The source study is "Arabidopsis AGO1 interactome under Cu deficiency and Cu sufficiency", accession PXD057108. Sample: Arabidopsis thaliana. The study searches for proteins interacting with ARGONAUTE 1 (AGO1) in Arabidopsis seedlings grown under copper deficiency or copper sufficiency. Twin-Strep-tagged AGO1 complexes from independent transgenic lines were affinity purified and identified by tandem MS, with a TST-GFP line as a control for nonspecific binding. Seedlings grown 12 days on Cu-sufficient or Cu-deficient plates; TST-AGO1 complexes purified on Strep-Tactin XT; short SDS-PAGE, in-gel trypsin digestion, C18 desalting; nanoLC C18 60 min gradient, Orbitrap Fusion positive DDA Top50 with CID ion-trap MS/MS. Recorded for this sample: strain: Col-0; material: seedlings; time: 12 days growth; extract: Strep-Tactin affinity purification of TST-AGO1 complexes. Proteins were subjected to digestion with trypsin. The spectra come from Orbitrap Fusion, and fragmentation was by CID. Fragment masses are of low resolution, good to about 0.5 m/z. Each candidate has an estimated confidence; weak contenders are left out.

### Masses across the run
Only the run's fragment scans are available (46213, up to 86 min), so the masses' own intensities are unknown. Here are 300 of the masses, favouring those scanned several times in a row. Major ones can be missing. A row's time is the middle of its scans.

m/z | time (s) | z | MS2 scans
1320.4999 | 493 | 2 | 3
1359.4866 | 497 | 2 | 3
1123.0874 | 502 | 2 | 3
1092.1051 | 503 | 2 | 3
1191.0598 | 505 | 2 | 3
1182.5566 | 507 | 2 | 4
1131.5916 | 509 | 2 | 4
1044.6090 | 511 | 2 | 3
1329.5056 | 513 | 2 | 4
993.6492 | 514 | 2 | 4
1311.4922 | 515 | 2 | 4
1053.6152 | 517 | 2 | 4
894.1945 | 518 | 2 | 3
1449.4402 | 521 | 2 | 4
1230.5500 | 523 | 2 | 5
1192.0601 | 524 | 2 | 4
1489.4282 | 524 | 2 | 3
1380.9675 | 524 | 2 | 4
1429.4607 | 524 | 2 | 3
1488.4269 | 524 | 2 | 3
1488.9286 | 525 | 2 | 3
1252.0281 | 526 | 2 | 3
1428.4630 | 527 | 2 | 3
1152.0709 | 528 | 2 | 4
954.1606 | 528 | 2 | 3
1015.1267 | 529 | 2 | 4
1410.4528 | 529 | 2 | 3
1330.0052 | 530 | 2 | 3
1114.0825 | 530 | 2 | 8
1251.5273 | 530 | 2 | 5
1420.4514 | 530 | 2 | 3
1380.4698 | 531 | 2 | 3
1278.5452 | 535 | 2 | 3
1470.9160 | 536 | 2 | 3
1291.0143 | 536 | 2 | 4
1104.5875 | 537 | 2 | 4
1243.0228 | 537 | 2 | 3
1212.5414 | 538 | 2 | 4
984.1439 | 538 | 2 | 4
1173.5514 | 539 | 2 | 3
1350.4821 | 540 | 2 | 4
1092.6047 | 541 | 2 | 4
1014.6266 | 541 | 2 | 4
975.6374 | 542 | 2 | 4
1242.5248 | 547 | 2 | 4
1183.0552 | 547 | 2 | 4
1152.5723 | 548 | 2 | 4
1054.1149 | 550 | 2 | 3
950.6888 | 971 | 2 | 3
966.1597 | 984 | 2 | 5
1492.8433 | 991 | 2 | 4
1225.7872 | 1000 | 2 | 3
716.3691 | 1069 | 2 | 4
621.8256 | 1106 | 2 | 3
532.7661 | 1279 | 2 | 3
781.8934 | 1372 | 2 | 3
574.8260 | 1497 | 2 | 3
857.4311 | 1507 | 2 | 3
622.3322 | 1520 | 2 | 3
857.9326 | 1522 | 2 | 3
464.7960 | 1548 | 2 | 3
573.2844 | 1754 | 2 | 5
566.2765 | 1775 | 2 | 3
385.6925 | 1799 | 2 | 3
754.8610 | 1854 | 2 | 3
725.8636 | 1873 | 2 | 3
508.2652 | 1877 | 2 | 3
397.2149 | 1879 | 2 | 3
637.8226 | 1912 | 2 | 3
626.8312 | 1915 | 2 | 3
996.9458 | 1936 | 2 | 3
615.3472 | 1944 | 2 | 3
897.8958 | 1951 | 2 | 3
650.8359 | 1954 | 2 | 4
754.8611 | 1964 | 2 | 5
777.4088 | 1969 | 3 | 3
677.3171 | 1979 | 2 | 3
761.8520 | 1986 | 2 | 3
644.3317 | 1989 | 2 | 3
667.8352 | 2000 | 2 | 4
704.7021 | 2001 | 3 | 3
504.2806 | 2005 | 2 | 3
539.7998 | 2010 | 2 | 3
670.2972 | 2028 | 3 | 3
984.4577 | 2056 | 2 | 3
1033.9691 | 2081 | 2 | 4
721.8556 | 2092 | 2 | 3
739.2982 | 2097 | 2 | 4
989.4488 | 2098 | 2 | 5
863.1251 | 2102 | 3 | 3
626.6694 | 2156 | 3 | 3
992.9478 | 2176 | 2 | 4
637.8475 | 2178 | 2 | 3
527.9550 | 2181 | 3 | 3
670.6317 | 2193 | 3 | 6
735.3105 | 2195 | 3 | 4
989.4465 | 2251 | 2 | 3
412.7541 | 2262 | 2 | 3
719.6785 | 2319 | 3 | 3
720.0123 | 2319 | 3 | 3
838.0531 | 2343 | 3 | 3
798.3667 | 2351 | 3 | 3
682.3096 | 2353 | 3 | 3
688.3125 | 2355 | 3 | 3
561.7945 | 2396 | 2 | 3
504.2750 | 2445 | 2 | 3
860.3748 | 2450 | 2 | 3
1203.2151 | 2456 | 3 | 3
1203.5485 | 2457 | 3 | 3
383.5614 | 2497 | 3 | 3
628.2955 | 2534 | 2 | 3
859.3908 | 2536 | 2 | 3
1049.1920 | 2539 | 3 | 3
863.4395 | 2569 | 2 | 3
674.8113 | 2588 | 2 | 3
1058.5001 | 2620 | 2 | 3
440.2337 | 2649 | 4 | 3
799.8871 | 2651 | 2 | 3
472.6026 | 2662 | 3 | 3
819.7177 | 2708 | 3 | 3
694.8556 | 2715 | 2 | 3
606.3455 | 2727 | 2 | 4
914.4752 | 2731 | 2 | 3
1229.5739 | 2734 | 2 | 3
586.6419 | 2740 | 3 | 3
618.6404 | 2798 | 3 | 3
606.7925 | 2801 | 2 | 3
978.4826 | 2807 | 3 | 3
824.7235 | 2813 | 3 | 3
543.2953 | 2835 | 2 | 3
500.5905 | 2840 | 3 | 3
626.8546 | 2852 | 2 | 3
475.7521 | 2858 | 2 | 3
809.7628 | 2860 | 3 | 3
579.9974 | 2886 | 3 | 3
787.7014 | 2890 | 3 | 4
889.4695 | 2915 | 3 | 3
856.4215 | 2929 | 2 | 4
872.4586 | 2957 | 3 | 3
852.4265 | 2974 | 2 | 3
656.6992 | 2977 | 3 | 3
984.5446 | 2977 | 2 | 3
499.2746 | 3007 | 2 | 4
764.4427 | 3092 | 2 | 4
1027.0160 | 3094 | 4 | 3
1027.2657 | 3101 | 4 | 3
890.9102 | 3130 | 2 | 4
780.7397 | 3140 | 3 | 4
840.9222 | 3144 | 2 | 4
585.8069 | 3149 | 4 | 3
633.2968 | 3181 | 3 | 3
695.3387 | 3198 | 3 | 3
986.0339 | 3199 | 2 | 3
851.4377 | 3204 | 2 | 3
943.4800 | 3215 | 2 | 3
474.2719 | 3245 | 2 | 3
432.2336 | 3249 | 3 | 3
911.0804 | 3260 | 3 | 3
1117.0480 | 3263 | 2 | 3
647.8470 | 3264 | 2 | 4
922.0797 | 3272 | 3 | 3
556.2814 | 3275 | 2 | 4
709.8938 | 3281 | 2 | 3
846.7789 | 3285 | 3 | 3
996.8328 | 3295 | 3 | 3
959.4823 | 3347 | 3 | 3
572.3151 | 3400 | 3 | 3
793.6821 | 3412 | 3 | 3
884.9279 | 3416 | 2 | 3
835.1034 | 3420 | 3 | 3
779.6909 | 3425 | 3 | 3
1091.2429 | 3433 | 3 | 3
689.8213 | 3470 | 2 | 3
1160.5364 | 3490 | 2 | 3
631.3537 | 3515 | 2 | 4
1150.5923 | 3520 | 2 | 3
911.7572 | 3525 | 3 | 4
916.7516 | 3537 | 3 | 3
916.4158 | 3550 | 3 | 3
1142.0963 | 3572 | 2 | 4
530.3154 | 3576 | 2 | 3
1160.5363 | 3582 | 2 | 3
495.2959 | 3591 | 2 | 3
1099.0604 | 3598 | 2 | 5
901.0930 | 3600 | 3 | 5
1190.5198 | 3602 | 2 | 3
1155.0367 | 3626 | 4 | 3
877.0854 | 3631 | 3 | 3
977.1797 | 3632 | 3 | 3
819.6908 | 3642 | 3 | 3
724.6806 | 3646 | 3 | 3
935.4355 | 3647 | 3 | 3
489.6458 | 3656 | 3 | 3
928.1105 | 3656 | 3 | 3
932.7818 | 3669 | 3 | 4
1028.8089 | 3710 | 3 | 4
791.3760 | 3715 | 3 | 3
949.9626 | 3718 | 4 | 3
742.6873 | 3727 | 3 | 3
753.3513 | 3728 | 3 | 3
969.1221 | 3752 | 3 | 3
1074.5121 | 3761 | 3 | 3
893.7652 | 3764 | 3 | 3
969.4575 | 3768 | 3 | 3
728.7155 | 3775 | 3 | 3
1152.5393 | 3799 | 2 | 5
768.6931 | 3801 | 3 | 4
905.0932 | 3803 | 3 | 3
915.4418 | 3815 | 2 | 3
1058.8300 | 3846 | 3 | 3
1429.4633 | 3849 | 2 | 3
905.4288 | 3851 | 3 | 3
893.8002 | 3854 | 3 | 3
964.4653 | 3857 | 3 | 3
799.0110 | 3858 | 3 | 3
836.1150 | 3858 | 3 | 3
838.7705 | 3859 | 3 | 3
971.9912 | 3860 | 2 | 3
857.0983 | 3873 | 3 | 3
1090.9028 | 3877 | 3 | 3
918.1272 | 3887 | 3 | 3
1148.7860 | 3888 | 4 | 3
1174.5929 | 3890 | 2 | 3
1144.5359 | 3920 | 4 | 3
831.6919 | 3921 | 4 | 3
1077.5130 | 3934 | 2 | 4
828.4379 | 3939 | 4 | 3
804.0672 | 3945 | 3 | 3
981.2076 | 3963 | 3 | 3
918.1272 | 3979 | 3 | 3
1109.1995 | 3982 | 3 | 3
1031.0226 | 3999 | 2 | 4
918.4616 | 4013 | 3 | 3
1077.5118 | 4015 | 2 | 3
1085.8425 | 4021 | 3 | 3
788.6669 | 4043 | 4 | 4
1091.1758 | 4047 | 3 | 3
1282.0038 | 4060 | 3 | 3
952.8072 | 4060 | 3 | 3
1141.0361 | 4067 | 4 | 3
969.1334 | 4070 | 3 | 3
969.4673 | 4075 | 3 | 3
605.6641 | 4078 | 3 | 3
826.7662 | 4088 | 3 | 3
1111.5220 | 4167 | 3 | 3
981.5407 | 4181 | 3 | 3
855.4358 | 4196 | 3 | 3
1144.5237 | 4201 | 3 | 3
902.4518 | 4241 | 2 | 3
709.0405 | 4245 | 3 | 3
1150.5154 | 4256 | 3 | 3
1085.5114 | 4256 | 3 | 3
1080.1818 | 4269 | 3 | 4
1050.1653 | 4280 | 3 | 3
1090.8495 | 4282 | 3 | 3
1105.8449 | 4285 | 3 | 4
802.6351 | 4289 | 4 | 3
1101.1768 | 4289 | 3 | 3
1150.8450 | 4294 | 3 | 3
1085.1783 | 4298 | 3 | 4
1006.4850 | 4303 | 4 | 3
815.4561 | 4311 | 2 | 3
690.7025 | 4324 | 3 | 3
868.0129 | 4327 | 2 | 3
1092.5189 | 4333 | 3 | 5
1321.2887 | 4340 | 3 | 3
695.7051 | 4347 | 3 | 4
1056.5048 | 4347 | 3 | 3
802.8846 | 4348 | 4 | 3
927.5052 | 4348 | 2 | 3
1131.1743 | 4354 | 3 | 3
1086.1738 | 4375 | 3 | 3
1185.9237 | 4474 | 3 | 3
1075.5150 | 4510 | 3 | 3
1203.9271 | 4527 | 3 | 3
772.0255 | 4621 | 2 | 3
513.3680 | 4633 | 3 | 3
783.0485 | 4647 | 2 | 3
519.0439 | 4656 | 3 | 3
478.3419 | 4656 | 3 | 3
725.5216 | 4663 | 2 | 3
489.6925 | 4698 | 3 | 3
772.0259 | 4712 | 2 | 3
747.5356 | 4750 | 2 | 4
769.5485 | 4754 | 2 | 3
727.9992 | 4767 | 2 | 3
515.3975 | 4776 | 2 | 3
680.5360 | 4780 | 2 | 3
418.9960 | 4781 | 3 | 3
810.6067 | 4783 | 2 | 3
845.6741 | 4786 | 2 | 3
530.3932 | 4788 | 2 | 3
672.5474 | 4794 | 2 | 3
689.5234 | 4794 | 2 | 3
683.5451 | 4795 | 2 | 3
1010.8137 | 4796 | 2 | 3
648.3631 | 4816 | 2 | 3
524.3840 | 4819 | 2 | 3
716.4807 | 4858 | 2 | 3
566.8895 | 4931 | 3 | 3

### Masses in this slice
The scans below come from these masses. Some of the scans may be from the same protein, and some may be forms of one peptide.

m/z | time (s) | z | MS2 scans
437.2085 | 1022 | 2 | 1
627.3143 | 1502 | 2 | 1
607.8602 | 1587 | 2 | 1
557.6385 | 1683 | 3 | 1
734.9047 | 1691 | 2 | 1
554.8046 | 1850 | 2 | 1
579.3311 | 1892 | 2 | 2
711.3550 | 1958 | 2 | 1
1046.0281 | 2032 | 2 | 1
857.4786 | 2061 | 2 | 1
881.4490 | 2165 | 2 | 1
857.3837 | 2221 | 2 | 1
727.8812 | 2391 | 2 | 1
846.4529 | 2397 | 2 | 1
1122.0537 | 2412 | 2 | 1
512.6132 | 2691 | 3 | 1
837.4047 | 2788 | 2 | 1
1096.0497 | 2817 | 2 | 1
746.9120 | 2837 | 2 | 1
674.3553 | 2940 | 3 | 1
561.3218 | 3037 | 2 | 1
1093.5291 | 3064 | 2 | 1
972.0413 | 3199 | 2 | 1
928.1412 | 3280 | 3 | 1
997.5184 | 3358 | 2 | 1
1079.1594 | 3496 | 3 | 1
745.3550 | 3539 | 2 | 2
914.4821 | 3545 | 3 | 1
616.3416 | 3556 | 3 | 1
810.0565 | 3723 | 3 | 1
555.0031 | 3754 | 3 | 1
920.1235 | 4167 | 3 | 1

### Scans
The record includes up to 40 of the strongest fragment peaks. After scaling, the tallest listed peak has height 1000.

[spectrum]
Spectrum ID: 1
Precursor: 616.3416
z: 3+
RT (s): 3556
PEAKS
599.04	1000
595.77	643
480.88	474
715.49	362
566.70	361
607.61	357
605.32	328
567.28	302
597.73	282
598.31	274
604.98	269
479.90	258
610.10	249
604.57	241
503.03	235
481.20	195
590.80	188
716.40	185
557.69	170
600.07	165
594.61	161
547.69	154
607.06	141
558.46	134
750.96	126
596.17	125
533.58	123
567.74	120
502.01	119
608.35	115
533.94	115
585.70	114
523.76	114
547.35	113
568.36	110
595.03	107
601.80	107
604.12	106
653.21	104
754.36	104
Marked peaks:
b11++	547.35
y10++	566.70
y5	653.21
b7	715.49
b7 isotope	716.40
y6	754.36
Ranked matches:
1. KIFVGGLPPALTSDEFR, 90%
Source protein: Putative RNA-binding protein (RBGD2, O22791)

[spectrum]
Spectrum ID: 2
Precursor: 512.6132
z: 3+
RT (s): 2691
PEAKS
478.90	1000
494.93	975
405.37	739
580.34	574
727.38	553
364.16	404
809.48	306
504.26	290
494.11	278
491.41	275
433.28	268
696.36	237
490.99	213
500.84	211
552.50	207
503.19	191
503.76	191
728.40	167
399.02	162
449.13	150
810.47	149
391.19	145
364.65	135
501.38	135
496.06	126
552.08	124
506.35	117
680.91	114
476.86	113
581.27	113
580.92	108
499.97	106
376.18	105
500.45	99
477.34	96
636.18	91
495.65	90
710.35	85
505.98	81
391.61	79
Marked peaks:
y6++	364.16
y3	376.18
b8++	405.37
y4	433.28
b9++	478.90
b10++	552.50
y5	580.34
b11++	580.92
b7	696.36
y6-NH3	710.35
y6	727.38
y6 isotope	728.40
b8	809.48
b8 isotope	810.47
Ranked matches:
1. NAKPVEGIFFGTQK, 90%
Source protein: RanBD1 domain-containing protein (C24_LOCUS17670, A0A5S9XRF1)

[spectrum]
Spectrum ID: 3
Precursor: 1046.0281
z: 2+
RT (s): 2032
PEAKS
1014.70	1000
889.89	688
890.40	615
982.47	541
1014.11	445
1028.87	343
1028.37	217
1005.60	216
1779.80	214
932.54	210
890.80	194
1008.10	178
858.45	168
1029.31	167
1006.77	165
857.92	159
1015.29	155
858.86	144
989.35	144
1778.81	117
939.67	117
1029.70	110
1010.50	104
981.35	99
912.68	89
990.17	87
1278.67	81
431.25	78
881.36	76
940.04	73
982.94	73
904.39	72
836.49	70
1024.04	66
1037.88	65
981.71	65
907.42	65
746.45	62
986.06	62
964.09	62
Marked peaks:
y3	431.25
y6	746.45
y16++	889.89
y8	904.39
y17++	939.67
y18++	989.35
y9	1005.60
y9 isotope	1006.77
precursor-NH3++	1037.88
y12	1278.67
y16	1778.81
Ranked matches:
1. NVVPM[Oxidation]QQSSVTSASLDKQR, 90%
Source protein: RanBD1 domain-containing protein (C24_LOCUS17670, A0A5S9XRF1)

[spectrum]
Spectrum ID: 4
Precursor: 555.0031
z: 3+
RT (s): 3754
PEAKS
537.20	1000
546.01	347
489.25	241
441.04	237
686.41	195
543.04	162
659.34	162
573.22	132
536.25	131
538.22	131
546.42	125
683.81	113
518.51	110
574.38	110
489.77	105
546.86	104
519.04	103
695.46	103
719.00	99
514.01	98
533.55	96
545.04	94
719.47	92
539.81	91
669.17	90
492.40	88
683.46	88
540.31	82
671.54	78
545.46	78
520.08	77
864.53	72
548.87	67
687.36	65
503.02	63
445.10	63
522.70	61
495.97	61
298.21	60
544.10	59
Marked peaks:
b3	298.21
y4	445.10
b9++	489.25
b10-H2O++	537.20
b10++	546.01
y5	573.22
b12++	659.34
y12++	683.81
y6	686.41
y6 isotope	687.36
y13++	719.00
b8	864.53
Ranked matches:
1. LIAPQVNQLLQVAQK, 90%
Source protein: Probable transcriptional regulator SLK1 (SLK1, Q0WVM7) (or a close relative)

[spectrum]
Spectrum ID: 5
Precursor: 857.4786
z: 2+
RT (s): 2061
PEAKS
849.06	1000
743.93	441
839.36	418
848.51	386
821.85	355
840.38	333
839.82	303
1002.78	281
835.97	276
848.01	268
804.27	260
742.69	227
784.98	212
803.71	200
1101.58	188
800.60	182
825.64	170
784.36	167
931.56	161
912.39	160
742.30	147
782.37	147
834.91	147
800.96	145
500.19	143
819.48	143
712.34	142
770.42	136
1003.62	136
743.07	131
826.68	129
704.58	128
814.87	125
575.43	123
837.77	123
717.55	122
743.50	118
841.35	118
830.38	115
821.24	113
Marked peaks:
b5	500.19
y5	575.43
b7	712.34
precursor-H2O++	848.51
b9	912.39
y8	931.56
y10	1101.58
Ranked matches:
1. GAENKLVAEVKNTNVK, 90%
Source protein: RanBD1 domain-containing protein (C24_LOCUS17670, A0A5S9XRF1)

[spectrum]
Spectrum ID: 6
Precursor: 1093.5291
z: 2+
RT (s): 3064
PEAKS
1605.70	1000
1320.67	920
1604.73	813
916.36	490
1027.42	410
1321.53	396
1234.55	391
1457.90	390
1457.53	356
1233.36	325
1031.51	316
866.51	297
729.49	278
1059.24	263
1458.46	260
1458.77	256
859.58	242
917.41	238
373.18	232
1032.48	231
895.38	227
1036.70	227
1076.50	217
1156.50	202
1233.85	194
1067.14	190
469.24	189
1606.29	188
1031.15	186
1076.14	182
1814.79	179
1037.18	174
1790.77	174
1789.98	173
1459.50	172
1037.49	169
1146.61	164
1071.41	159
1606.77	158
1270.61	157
Marked peaks:
y3	373.18
b5	469.24
b7	729.49
y15++	859.58
b8	866.51
y16++	895.38
y8	916.36
y8 isotope	917.41
y9	1031.51
y9 isotope	1032.48
y19++	1036.70
y10	1146.61
y11	1233.36
b12	1270.61
y12	1320.67
y12 isotope	1321.53
y13	1457.90
y14	1604.73
y14 isotope	1605.70
Ranked matches:
1. NALVAIFHSSDDSNENVTPR, 99%
Source protein: RanBD1 domain-containing protein (C24_LOCUS17670, A0A5S9XRF1)

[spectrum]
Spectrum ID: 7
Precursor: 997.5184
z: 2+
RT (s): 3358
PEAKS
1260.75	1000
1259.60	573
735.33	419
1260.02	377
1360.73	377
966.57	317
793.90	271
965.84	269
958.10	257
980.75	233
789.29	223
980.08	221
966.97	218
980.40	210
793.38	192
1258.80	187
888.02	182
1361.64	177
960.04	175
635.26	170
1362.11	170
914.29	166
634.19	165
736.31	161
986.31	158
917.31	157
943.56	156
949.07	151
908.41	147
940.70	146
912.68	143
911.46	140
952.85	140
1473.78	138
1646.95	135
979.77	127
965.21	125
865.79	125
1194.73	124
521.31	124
Marked peaks:
y4 or b5	521.31
y5 or b6	634.19
b7	735.33
b7 isotope	736.31
b15++	793.90
y11	1259.60
y12	1360.73
y12 isotope	1361.64
y13 or b14	1473.78
Ranked matches:
1. GYKGDLTPAQTLDLLC[Carbamidomethyl]TK, 90%
Source protein: Calcium sensing receptor, chloroplastic (CAS, Q9FN48)

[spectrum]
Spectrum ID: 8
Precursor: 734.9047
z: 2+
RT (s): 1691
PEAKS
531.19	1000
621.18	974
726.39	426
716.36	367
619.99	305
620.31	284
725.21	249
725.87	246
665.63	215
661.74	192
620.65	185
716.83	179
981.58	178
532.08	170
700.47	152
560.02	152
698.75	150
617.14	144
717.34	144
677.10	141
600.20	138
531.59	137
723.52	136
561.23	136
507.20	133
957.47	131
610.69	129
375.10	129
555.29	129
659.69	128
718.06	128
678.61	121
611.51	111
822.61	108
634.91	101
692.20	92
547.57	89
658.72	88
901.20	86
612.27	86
Marked peaks:
y3	375.10
y11++	619.99
precursor-H2O++	726.39
b9	957.47
y9	981.58
Ranked matches:
1. TEEKGITVVHEVK, 99%
Source protein: RanBD1 domain-containing protein (C24_LOCUS17670, A0A5S9XRF1)

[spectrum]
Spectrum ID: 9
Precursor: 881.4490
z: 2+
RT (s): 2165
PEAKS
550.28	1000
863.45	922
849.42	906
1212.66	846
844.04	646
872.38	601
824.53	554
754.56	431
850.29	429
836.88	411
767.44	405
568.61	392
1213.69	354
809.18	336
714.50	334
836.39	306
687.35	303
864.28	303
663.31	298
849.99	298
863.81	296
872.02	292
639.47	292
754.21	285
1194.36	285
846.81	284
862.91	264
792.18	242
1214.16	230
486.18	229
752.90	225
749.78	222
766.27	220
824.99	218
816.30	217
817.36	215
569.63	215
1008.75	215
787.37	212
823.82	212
Marked peaks:
y5	550.28
b5	568.61
b6	639.47
y6	663.31
b7	754.56
precursor-H2O++	872.38
y11	1194.36
b11	1212.66
b11 isotope	1213.69
Ranked matches:
1. KKVVIADC[Carbamidomethyl]GQLPM[Oxidation]SEA, 99%
Source protein: Photosynthetic NDH subunit of lumenal location 5, chloroplastic (PNSL5, Q9ASS6)

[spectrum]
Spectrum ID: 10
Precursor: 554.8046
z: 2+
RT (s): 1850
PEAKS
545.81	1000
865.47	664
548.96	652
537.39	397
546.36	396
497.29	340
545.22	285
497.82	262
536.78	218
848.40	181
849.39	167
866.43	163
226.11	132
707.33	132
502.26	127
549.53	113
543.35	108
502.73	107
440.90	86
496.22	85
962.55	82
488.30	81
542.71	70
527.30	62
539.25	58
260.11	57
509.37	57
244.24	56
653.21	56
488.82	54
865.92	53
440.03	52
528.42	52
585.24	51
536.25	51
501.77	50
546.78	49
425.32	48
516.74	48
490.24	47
Marked peaks:
b2-H2O	226.11
b2	244.24
y2	260.11
y9-H2O++	488.30
y9++	497.29
y4	536.25
precursor-H2O++	545.81
y6	707.33
y8-NH3	848.40
y8	865.47
b9	962.55
Ranked matches:
1. DKGTGNLYIK, 99%
Source protein: RanBD1 domain-containing protein (C24_LOCUS17670, A0A5S9XRF1)

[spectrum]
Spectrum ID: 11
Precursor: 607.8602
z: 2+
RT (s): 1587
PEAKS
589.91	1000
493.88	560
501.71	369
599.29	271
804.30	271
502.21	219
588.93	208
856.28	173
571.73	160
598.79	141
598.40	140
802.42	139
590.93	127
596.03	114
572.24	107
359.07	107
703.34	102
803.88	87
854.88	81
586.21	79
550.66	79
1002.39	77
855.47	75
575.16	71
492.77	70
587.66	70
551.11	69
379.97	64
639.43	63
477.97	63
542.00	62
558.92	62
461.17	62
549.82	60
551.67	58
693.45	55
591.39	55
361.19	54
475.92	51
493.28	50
Marked peaks:
y4	461.17
y9++	501.71
y5	575.16
precursor-H2O++	598.79
y6	703.34
y7	802.42
b8	855.47
y9	1002.39
Ranked matches:
1. LVAEVKNTNVK, 99%
Source protein: RanBD1 domain-containing protein (C24_LOCUS17670, A0A5S9XRF1)

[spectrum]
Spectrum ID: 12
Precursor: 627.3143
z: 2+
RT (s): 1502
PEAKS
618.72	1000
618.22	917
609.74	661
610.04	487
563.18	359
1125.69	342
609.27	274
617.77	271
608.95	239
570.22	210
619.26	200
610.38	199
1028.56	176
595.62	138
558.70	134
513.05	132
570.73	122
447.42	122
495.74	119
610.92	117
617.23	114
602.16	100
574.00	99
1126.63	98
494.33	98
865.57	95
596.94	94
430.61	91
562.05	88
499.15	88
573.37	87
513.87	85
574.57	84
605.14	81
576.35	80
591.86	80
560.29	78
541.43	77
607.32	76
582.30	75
Marked peaks:
y4	447.42
y10++	563.18
y5	576.35
precursor-H2O++	618.72
y8	865.57
y9	1028.56
y10	1125.69
y10 isotope	1126.63
Ranked matches:
1. KPYGTMESNVK, 98%
Source protein: Peptidyl-prolyl cis-trans isomerase CYP37, chloroplastic (CYP37, P82869)

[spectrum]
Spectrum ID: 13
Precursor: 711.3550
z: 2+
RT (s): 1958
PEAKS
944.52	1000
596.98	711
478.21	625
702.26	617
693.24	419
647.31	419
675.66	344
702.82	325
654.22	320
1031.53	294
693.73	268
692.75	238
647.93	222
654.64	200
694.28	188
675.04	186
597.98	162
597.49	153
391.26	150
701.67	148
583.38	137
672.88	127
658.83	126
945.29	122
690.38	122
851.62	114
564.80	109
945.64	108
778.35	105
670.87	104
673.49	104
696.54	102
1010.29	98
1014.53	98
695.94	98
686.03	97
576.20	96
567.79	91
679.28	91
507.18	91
Marked peaks:
y3	391.26
y4	478.21
y5-NH3	576.20
y6-NH3	690.38
precursor-H2O++	702.26
b9	944.52
y9	1010.29
b10-NH3	1014.53
b10	1031.53
Ranked matches:
1. RAAISESNDSPFK, 90%
Source protein: RanBD1 domain-containing protein (C24_LOCUS17670, A0A5S9XRF1)

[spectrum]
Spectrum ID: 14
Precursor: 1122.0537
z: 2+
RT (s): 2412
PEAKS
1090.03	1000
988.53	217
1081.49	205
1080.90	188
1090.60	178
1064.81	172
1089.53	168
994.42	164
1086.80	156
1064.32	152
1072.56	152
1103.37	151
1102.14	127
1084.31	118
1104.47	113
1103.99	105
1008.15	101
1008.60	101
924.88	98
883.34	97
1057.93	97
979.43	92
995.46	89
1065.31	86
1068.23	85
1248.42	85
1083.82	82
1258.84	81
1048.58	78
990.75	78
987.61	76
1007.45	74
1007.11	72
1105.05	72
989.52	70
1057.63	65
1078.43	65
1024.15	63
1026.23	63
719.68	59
Marked peaks:
y10	994.42
y10 isotope	995.46
a9	1048.58
b11	1248.42
Ranked matches:
1. VIRDFM[Oxidation]IQGGDFEKGNGTGGK via the M+1 peak, 60%
Source protein: Photosynthetic NDH subunit of lumenal location 5, chloroplastic (PNSL5, Q9ASS6), if the peptide is right

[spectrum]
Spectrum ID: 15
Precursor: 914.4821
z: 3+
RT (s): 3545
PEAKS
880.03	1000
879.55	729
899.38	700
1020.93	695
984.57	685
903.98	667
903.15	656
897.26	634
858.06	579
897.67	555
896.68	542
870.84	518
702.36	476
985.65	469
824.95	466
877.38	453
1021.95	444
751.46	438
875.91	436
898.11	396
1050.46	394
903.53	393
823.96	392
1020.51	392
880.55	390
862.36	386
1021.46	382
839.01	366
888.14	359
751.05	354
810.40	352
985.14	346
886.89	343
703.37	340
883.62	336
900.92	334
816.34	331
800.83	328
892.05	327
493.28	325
Marked peaks:
b6 or y14++	702.36
y15++	751.05
y7	816.34
b17++	879.55
y9	984.57
y20++	1020.93
Ranked matches:
1. TKDFPIPPVVFPTSGSSPATANVQQR, 60%
Source protein: Protein YIP (C24_LOCUS15524, A0A5S9XKZ3), if the peptide is right

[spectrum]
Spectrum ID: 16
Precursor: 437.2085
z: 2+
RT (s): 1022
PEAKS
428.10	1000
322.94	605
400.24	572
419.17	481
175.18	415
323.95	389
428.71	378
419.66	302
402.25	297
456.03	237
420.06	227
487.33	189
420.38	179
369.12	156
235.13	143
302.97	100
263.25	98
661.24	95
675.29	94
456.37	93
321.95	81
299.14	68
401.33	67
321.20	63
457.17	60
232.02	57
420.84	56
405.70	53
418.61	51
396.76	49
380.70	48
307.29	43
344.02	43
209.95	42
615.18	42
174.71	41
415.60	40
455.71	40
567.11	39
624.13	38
Marked peaks:
y1	175.18
y2	232.02
y3	302.97
b3-H2O	369.12
y4	400.24
y4 isotope	401.33
precursor-H2O++	428.10
b4-H2O	456.37
y5	487.33
Ranked matches:
1. EEQSPAGR, 99%
Source protein: Putative RNA-binding protein (RBGD2, O22791)

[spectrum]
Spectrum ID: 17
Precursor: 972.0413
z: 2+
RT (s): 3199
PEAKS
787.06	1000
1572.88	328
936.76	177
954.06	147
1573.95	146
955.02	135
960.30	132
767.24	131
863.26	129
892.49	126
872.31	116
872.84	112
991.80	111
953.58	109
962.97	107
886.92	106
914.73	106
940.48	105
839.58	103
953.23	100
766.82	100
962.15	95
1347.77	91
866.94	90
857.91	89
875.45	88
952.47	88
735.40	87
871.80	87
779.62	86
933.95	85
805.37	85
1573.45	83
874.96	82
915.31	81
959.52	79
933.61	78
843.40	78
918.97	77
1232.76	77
Marked peaks:
y14++	787.06
y7	805.37
b8	839.58
y15++	843.40
y8-NH3	875.45
y8	892.49
y17++	936.76
b9	952.47
precursor-H2O++	962.97
y11	1232.76
y12	1347.77
y14	1572.88
Ranked matches:
1. AVSIPKDQIVSSLTEVEK, 99%
Source protein: Calcium sensing receptor, chloroplastic (CAS, Q9FN48)

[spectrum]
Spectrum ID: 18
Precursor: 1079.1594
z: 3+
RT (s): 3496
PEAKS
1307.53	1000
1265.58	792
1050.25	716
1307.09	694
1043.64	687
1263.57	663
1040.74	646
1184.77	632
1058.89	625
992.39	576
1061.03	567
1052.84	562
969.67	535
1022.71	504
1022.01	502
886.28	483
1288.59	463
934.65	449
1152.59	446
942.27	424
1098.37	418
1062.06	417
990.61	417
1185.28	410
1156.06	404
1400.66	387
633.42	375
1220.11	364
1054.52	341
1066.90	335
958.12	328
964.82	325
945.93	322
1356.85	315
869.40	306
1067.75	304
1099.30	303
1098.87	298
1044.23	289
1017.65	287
Marked peaks:
y17++	1050.25
y8	1054.52
y18++	1098.37
y19++	1156.06
y20++	1184.77
y21++	1220.11
y22++	1263.57
y10	1265.58
y23++	1307.53
y24++	1356.85
Ranked matches:
1. ASDYSVSSAGDPFRSDIQSPNFQQEAEFR, 90%
Source protein: Probable ADP-ribosylation factor GTPase-activating protein AGD14 (AGD14, Q8RXE7)

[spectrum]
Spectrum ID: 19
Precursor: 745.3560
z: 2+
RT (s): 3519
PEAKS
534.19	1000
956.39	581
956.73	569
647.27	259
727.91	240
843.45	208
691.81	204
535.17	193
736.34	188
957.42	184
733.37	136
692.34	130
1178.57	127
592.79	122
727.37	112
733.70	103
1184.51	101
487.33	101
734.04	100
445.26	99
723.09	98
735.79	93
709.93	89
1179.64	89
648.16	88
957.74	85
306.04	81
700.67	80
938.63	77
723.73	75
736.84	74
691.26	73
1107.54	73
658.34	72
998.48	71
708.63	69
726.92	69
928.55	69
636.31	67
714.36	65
Marked peaks:
y3	306.04
y5	534.19
y5 isotope	535.17
y6	647.27
y6 isotope	648.16
b6	658.34
precursor-H2O++	736.34
b8	843.45
a9	928.55
b9-H2O	938.63
b9	956.39
y10	1107.54
y11	1178.57
y11 isotope	1179.64
b11	1184.51
Ranked matches:
1. VVIADC[Carbamidomethyl]GQLPMSEA, 90%
Source protein: Photosynthetic NDH subunit of lumenal location 5, chloroplastic (PNSL5, Q9ASS6)

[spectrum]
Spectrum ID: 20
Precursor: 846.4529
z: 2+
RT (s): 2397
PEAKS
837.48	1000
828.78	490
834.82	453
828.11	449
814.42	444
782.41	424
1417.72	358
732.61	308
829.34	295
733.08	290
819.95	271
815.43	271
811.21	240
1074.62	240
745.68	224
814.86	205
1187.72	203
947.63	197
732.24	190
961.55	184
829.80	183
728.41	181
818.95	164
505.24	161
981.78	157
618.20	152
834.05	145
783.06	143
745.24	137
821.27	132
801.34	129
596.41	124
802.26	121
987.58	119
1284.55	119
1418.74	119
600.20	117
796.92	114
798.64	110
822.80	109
Marked peaks:
b6	505.24
b7-H2O	600.20
b7	618.20
y6-NH3	728.41
y14++	782.41
y15++	811.21
b9-H2O	814.42
precursor-H2O++	837.48
y8	961.55
y9	1074.62
y10	1187.72
b14	1417.72
b14 isotope	1418.74
Ranked matches:
1. AGGFGDILTDQKVDKK, 90%
Source protein: 6-phosphogluconate dehydrogenase, decarboxylating 2 (PGD2, Q9FWA3)

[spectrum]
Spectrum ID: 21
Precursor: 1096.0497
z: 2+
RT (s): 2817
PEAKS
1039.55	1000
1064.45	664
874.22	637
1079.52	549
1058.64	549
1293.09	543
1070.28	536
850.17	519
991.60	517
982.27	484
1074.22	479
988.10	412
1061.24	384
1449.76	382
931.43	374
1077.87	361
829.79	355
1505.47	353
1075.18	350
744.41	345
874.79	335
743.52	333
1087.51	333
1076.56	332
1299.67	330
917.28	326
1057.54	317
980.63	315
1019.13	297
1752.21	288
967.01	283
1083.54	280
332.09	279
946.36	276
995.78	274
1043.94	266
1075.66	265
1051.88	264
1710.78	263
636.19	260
Marked peaks:
b6	743.52
y11	1077.87
Ranked matches:
1. NRYPPDEIESSSETAALIAK, 60%
Source protein: Btz domain-containing protein (C24_LOCUS1577, A0A5S9UHV7), if the peptide is right

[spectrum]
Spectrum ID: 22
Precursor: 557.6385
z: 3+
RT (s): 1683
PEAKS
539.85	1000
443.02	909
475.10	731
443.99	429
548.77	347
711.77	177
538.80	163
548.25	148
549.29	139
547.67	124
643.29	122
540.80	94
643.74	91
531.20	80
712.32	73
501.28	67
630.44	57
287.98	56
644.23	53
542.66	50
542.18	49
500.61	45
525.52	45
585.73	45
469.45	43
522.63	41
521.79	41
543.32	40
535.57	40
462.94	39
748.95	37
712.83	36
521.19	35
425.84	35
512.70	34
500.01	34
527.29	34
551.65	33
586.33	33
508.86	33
Marked peaks:
y12+++	475.10
b4	501.28
y5	630.44
y11++	643.29
y12++	711.77
b13++	748.95
Ranked matches:
1. TFHDLNGKQVEVKR, 99%
Source protein: Putative RNA-binding protein (RBGD2, O22791)

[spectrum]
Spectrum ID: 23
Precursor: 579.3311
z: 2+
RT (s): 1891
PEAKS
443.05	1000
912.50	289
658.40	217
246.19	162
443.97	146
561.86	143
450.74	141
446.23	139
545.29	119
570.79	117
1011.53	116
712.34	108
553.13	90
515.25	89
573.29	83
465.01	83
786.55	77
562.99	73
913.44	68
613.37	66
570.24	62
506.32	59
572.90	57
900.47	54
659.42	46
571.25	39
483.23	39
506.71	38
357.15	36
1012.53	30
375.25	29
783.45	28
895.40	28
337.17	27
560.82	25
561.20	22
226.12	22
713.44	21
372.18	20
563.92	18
Compared with scan 5, the neutral mass is about 556.30 Da lighter. Recurring here: scan 5's b7 and b9. Shifted by that mass: scan 5's y8 to 375.25 (y3 here), y10 to 545.29 (y5 here).
Marked peaks:
y2	246.19
b4	372.18
y3	375.25
y4	446.23
y8++	450.74
b5-NH3	483.23
y9++	515.25
y5	545.29
precursor-H2O++	570.24
b6	613.37
y6	658.40
y6 isotope	659.42
b7	712.34
b7 isotope	713.44
b8	783.45
y7	786.55
b9-NH3	895.40
y8	900.47
b9	912.50
b9 isotope	913.44
b10	1011.53
Ranked matches:
1. GAENKLVAEVK, 99%
Source protein: RanBD1 domain-containing protein (C24_LOCUS17670, A0A5S9XRF1)

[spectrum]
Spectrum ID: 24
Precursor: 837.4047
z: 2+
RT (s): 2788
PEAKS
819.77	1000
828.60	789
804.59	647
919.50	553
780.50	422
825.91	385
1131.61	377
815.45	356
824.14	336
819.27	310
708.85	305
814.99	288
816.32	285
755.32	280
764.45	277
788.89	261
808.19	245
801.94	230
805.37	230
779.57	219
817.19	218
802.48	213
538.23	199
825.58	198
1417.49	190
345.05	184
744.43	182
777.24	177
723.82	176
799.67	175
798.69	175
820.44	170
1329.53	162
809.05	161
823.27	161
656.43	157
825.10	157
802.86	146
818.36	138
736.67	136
Marked peaks:
b3	345.05
y4	538.23
y12-H2O++	656.43
y13++	708.85
b7	755.32
precursor-H2O++	828.60
y8	919.50
y10	1131.61
Ranked matches:
1. C[Carbamidomethyl]PSPTPDPNAVLYSR, 90%
Source protein: Peroxidase 21 (PER21, Q42580)

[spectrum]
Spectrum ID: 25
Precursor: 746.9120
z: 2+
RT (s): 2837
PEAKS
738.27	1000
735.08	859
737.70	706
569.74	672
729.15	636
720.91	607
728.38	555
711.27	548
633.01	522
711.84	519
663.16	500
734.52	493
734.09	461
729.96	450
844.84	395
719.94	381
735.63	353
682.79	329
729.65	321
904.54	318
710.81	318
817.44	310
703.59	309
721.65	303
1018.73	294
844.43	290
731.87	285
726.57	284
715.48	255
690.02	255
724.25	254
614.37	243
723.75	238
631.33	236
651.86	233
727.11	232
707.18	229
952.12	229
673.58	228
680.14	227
Marked peaks:
y5-NH3	614.37
y5	631.33
y11++	673.58
precursor-H2O++	738.27
y6	817.44
b7-H2O	844.43
y7	904.54
Ranked matches:
1. FKDVVSWLKENK, 75%
2. AGVYRENVEVTKK, 10%
The fragments do not clearly separate these candidates.
Source protein: RanBD1 domain-containing protein (C24_LOCUS17670, A0A5S9XRF1), if the peptide is right

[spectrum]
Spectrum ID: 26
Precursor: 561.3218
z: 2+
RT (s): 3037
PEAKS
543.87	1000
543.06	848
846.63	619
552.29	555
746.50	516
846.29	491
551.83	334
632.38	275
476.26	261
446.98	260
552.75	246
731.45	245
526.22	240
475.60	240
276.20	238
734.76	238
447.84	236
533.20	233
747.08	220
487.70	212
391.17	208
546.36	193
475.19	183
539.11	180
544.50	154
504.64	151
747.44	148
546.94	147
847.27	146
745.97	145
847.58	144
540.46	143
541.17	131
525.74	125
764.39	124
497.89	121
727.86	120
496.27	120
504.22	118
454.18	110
Marked peaks:
b2	276.20
b3	391.17
y4	533.20
precursor-H2O++	552.29
y5	632.38
y6	731.45
y7	846.63
Ranked matches:
1. FKDVVSWLK, 99%
Source protein: RanBD1 domain-containing protein (C24_LOCUS17670, A0A5S9XRF1)

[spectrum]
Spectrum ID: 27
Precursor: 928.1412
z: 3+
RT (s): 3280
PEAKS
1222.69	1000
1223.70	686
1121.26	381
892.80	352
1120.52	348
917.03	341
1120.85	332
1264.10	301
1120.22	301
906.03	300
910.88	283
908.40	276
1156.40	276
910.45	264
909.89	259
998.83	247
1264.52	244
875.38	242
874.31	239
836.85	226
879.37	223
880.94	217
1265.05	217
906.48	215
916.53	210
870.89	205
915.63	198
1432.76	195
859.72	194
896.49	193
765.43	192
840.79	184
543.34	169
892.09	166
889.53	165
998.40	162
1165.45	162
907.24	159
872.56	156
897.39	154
Marked peaks:
b9	875.38
y8-H2O or b17++	879.37
y24+++	880.94
y16++	906.03
y18++	998.40
y21++	1156.40
y11	1222.69
y11 isotope	1223.70
y23++	1264.10
b14	1432.76
Ranked matches:
1. AAISESNDSPFKNAKPVEGIFFGTQK, 90%
Source protein: RanBD1 domain-containing protein (C24_LOCUS17670, A0A5S9XRF1)

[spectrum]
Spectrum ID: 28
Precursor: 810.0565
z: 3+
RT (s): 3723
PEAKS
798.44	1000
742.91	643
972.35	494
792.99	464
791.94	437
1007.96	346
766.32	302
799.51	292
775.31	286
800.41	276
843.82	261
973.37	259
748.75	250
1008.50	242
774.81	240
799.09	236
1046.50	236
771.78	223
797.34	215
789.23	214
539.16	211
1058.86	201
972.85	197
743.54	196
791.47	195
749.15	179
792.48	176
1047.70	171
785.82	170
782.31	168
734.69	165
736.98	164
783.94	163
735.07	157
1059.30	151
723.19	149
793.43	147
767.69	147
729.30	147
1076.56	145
Marked peaks:
y15++	843.82
y17++	972.35
y18++	1007.96
y19++	1058.86
Ranked matches:
1. LAQTAQETFGDFEEAVEKDATK, 60%
Source protein: Exocyst complex component EXO70A1 (EXO70A1, Q9LZD3), if the peptide is right

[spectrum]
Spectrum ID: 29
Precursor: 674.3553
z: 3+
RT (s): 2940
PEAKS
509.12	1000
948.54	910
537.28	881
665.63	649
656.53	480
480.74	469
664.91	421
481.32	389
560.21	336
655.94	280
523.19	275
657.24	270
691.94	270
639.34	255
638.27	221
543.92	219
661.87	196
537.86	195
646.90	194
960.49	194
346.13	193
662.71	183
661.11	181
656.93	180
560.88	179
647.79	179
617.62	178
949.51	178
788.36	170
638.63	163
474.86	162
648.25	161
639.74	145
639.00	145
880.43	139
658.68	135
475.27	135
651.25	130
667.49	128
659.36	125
Marked peaks: none
Ranked matches: no confident match

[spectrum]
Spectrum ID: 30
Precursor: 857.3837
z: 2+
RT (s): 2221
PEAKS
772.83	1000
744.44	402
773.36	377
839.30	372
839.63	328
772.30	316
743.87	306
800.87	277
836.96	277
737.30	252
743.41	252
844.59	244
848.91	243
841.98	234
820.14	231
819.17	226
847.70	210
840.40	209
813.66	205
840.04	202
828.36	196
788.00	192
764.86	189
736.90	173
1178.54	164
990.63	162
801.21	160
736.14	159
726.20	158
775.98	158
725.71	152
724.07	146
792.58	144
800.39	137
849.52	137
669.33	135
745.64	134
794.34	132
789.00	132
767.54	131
Marked peaks: none
Ranked matches: unknown

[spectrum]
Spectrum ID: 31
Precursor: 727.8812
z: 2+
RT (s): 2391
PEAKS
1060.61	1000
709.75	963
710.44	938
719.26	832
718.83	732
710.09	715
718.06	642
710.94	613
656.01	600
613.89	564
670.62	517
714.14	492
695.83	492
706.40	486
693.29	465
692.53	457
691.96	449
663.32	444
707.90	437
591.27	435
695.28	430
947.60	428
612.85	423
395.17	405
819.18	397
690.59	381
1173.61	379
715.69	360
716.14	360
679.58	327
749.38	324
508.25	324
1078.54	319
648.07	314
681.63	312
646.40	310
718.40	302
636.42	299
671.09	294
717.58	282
Marked peaks:
b4	395.17
b5	508.25
y5	591.27
b6	636.42
y11++	656.01
y6	706.40
precursor-H2O++	719.26
b7	749.38
y7	819.18
y8	947.60
y9	1060.61
b10	1078.54
y10	1173.61
Ranked matches:
1. GSHIIQIDVDTEK, 99%
Source protein: Selenium-binding protein 1 (SBP1, O23264)

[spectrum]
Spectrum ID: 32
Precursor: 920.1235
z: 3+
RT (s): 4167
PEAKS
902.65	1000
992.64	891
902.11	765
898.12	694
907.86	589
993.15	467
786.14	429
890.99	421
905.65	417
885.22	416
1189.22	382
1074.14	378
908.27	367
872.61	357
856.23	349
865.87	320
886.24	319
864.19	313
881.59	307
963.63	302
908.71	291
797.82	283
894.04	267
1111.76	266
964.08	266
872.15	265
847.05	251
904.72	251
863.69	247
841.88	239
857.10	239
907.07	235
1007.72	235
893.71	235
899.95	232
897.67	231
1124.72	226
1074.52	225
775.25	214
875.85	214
Marked peaks:
b6	775.25
y15++	865.87
y17++	964.08
y18++	992.64
y19++	1074.14
y20++	1124.72
y21++	1189.22
Ranked matches:
1. AYFETYGPVSDAVIMIDQTTQRPR, 90%
Source protein: Putative RNA-binding protein (RBGD2, O22791)

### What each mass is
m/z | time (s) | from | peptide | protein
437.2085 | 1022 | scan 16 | EEQSPAGR | RBGD2
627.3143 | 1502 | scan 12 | KPYGTMESNVK | CYP37
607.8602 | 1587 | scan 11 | LVAEVKNTNVK | RanBD1 domain-containing protein (A0A5S9XRF1)
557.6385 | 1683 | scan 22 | TFHDLNGKQVEVKR | RBGD2
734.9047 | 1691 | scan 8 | TEEKGITVVHEVK | RanBD1 domain-containing protein (A0A5S9XRF1)
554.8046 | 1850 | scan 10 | DKGTGNLYIK | RanBD1 domain-containing protein (A0A5S9XRF1)
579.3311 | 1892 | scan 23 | GAENKLVAEVK | RanBD1 domain-containing protein (A0A5S9XRF1)
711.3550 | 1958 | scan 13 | RAAISESNDSPFK | RanBD1 domain-containing protein (A0A5S9XRF1)
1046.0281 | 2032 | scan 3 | NVVPM[Oxidation]QQSSVTSASLDKQR | RanBD1 domain-containing protein (A0A5S9XRF1)
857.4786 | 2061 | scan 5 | GAENKLVAEVKNTNVK | RanBD1 domain-containing protein (A0A5S9XRF1)
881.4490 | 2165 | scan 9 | KKVVIADC[Carbamidomethyl]GQLPM[Oxidation]SEA | PNSL5
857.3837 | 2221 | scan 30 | unknown | -
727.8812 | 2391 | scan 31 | GSHIIQIDVDTEK | SBP1
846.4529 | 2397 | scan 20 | AGGFGDILTDQKVDKK | PGD2
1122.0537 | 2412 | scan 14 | VIRDFM[Oxidation]IQGGDFEKGNGTGGK via the M+1 peak (uncertain) | PNSL5, if the peptide is right
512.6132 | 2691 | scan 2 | NAKPVEGIFFGTQK | RanBD1 domain-containing protein (A0A5S9XRF1)
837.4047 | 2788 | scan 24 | C[Carbamidomethyl]PSPTPDPNAVLYSR | PER21
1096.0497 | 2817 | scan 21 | NRYPPDEIESSSETAALIAK (uncertain) | Btz domain-containing protein (A0A5S9UHV7), if the peptide is right
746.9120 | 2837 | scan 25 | FKDVVSWLKENK (uncertain) | RanBD1 domain-containing protein (A0A5S9XRF1), if the peptide is right
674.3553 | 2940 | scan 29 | unknown | -
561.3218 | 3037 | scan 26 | FKDVVSWLK | RanBD1 domain-containing protein (A0A5S9XRF1)
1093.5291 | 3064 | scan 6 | NALVAIFHSSDDSNENVTPR | RanBD1 domain-containing protein (A0A5S9XRF1)
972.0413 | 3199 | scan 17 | AVSIPKDQIVSSLTEVEK | CAS
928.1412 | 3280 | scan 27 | AAISESNDSPFKNAKPVEGIFFGTQK | RanBD1 domain-containing protein (A0A5S9XRF1)
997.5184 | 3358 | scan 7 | GYKGDLTPAQTLDLLC[Carbamidomethyl]TK | CAS
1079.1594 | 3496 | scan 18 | ASDYSVSSAGDPFRSDIQSPNFQQEAEFR | AGD14
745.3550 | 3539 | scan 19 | VVIADC[Carbamidomethyl]GQLPMSEA | PNSL5
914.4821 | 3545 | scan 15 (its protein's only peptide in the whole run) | TKDFPIPPVVFPTSGSSPATANVQQR (uncertain) | Protein YIP (A0A5S9XKZ3), if the peptide is right (rests on one peptide)
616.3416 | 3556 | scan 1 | KIFVGGLPPALTSDEFR | RBGD2
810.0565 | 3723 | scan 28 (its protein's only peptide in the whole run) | LAQTAQETFGDFEEAVEKDATK (uncertain) | EXO70A1, if the peptide is right (rests on one peptide)
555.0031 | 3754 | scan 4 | LIAPQVNQLLQVAQK | SLK1 (or a close relative)
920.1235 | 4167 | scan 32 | AYFETYGPVSDAVIMIDQTTQRPR | RBGD2

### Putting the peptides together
- Scans 1, 16, 22 and 32: 4 peptides of Putative RNA-binding protein (RBGD2, O22791). These scans cover residues 84-91, 111-151 and 171-184 of its 404 residues.
- Scans 2, 3, 5, 6, 8, 10, 11, 13, 23, 26 and 27: 11 peptides of RanBD1 domain-containing protein (C24_LOCUS17670, A0A5S9XRF1). These scans cover residues 6-51, 100-108, 123-138, 318-330, 347-356 and 398-417 of its 443 residues. Scan 25 may belong here too.
- Scans 7 and 17: 2 peptides of Calcium sensing receptor, chloroplastic (CAS, Q9FN48). These scans cover residues 58-75 and 216-233 of its 387 residues.
- Scans 9 and 19: 2 peptides of Photosynthetic NDH subunit of lumenal location 5, chloroplastic (PNSL5, Q9ASS6). These scans cover residues 244-259 of its 259 residues. Scan 14 may belong here too.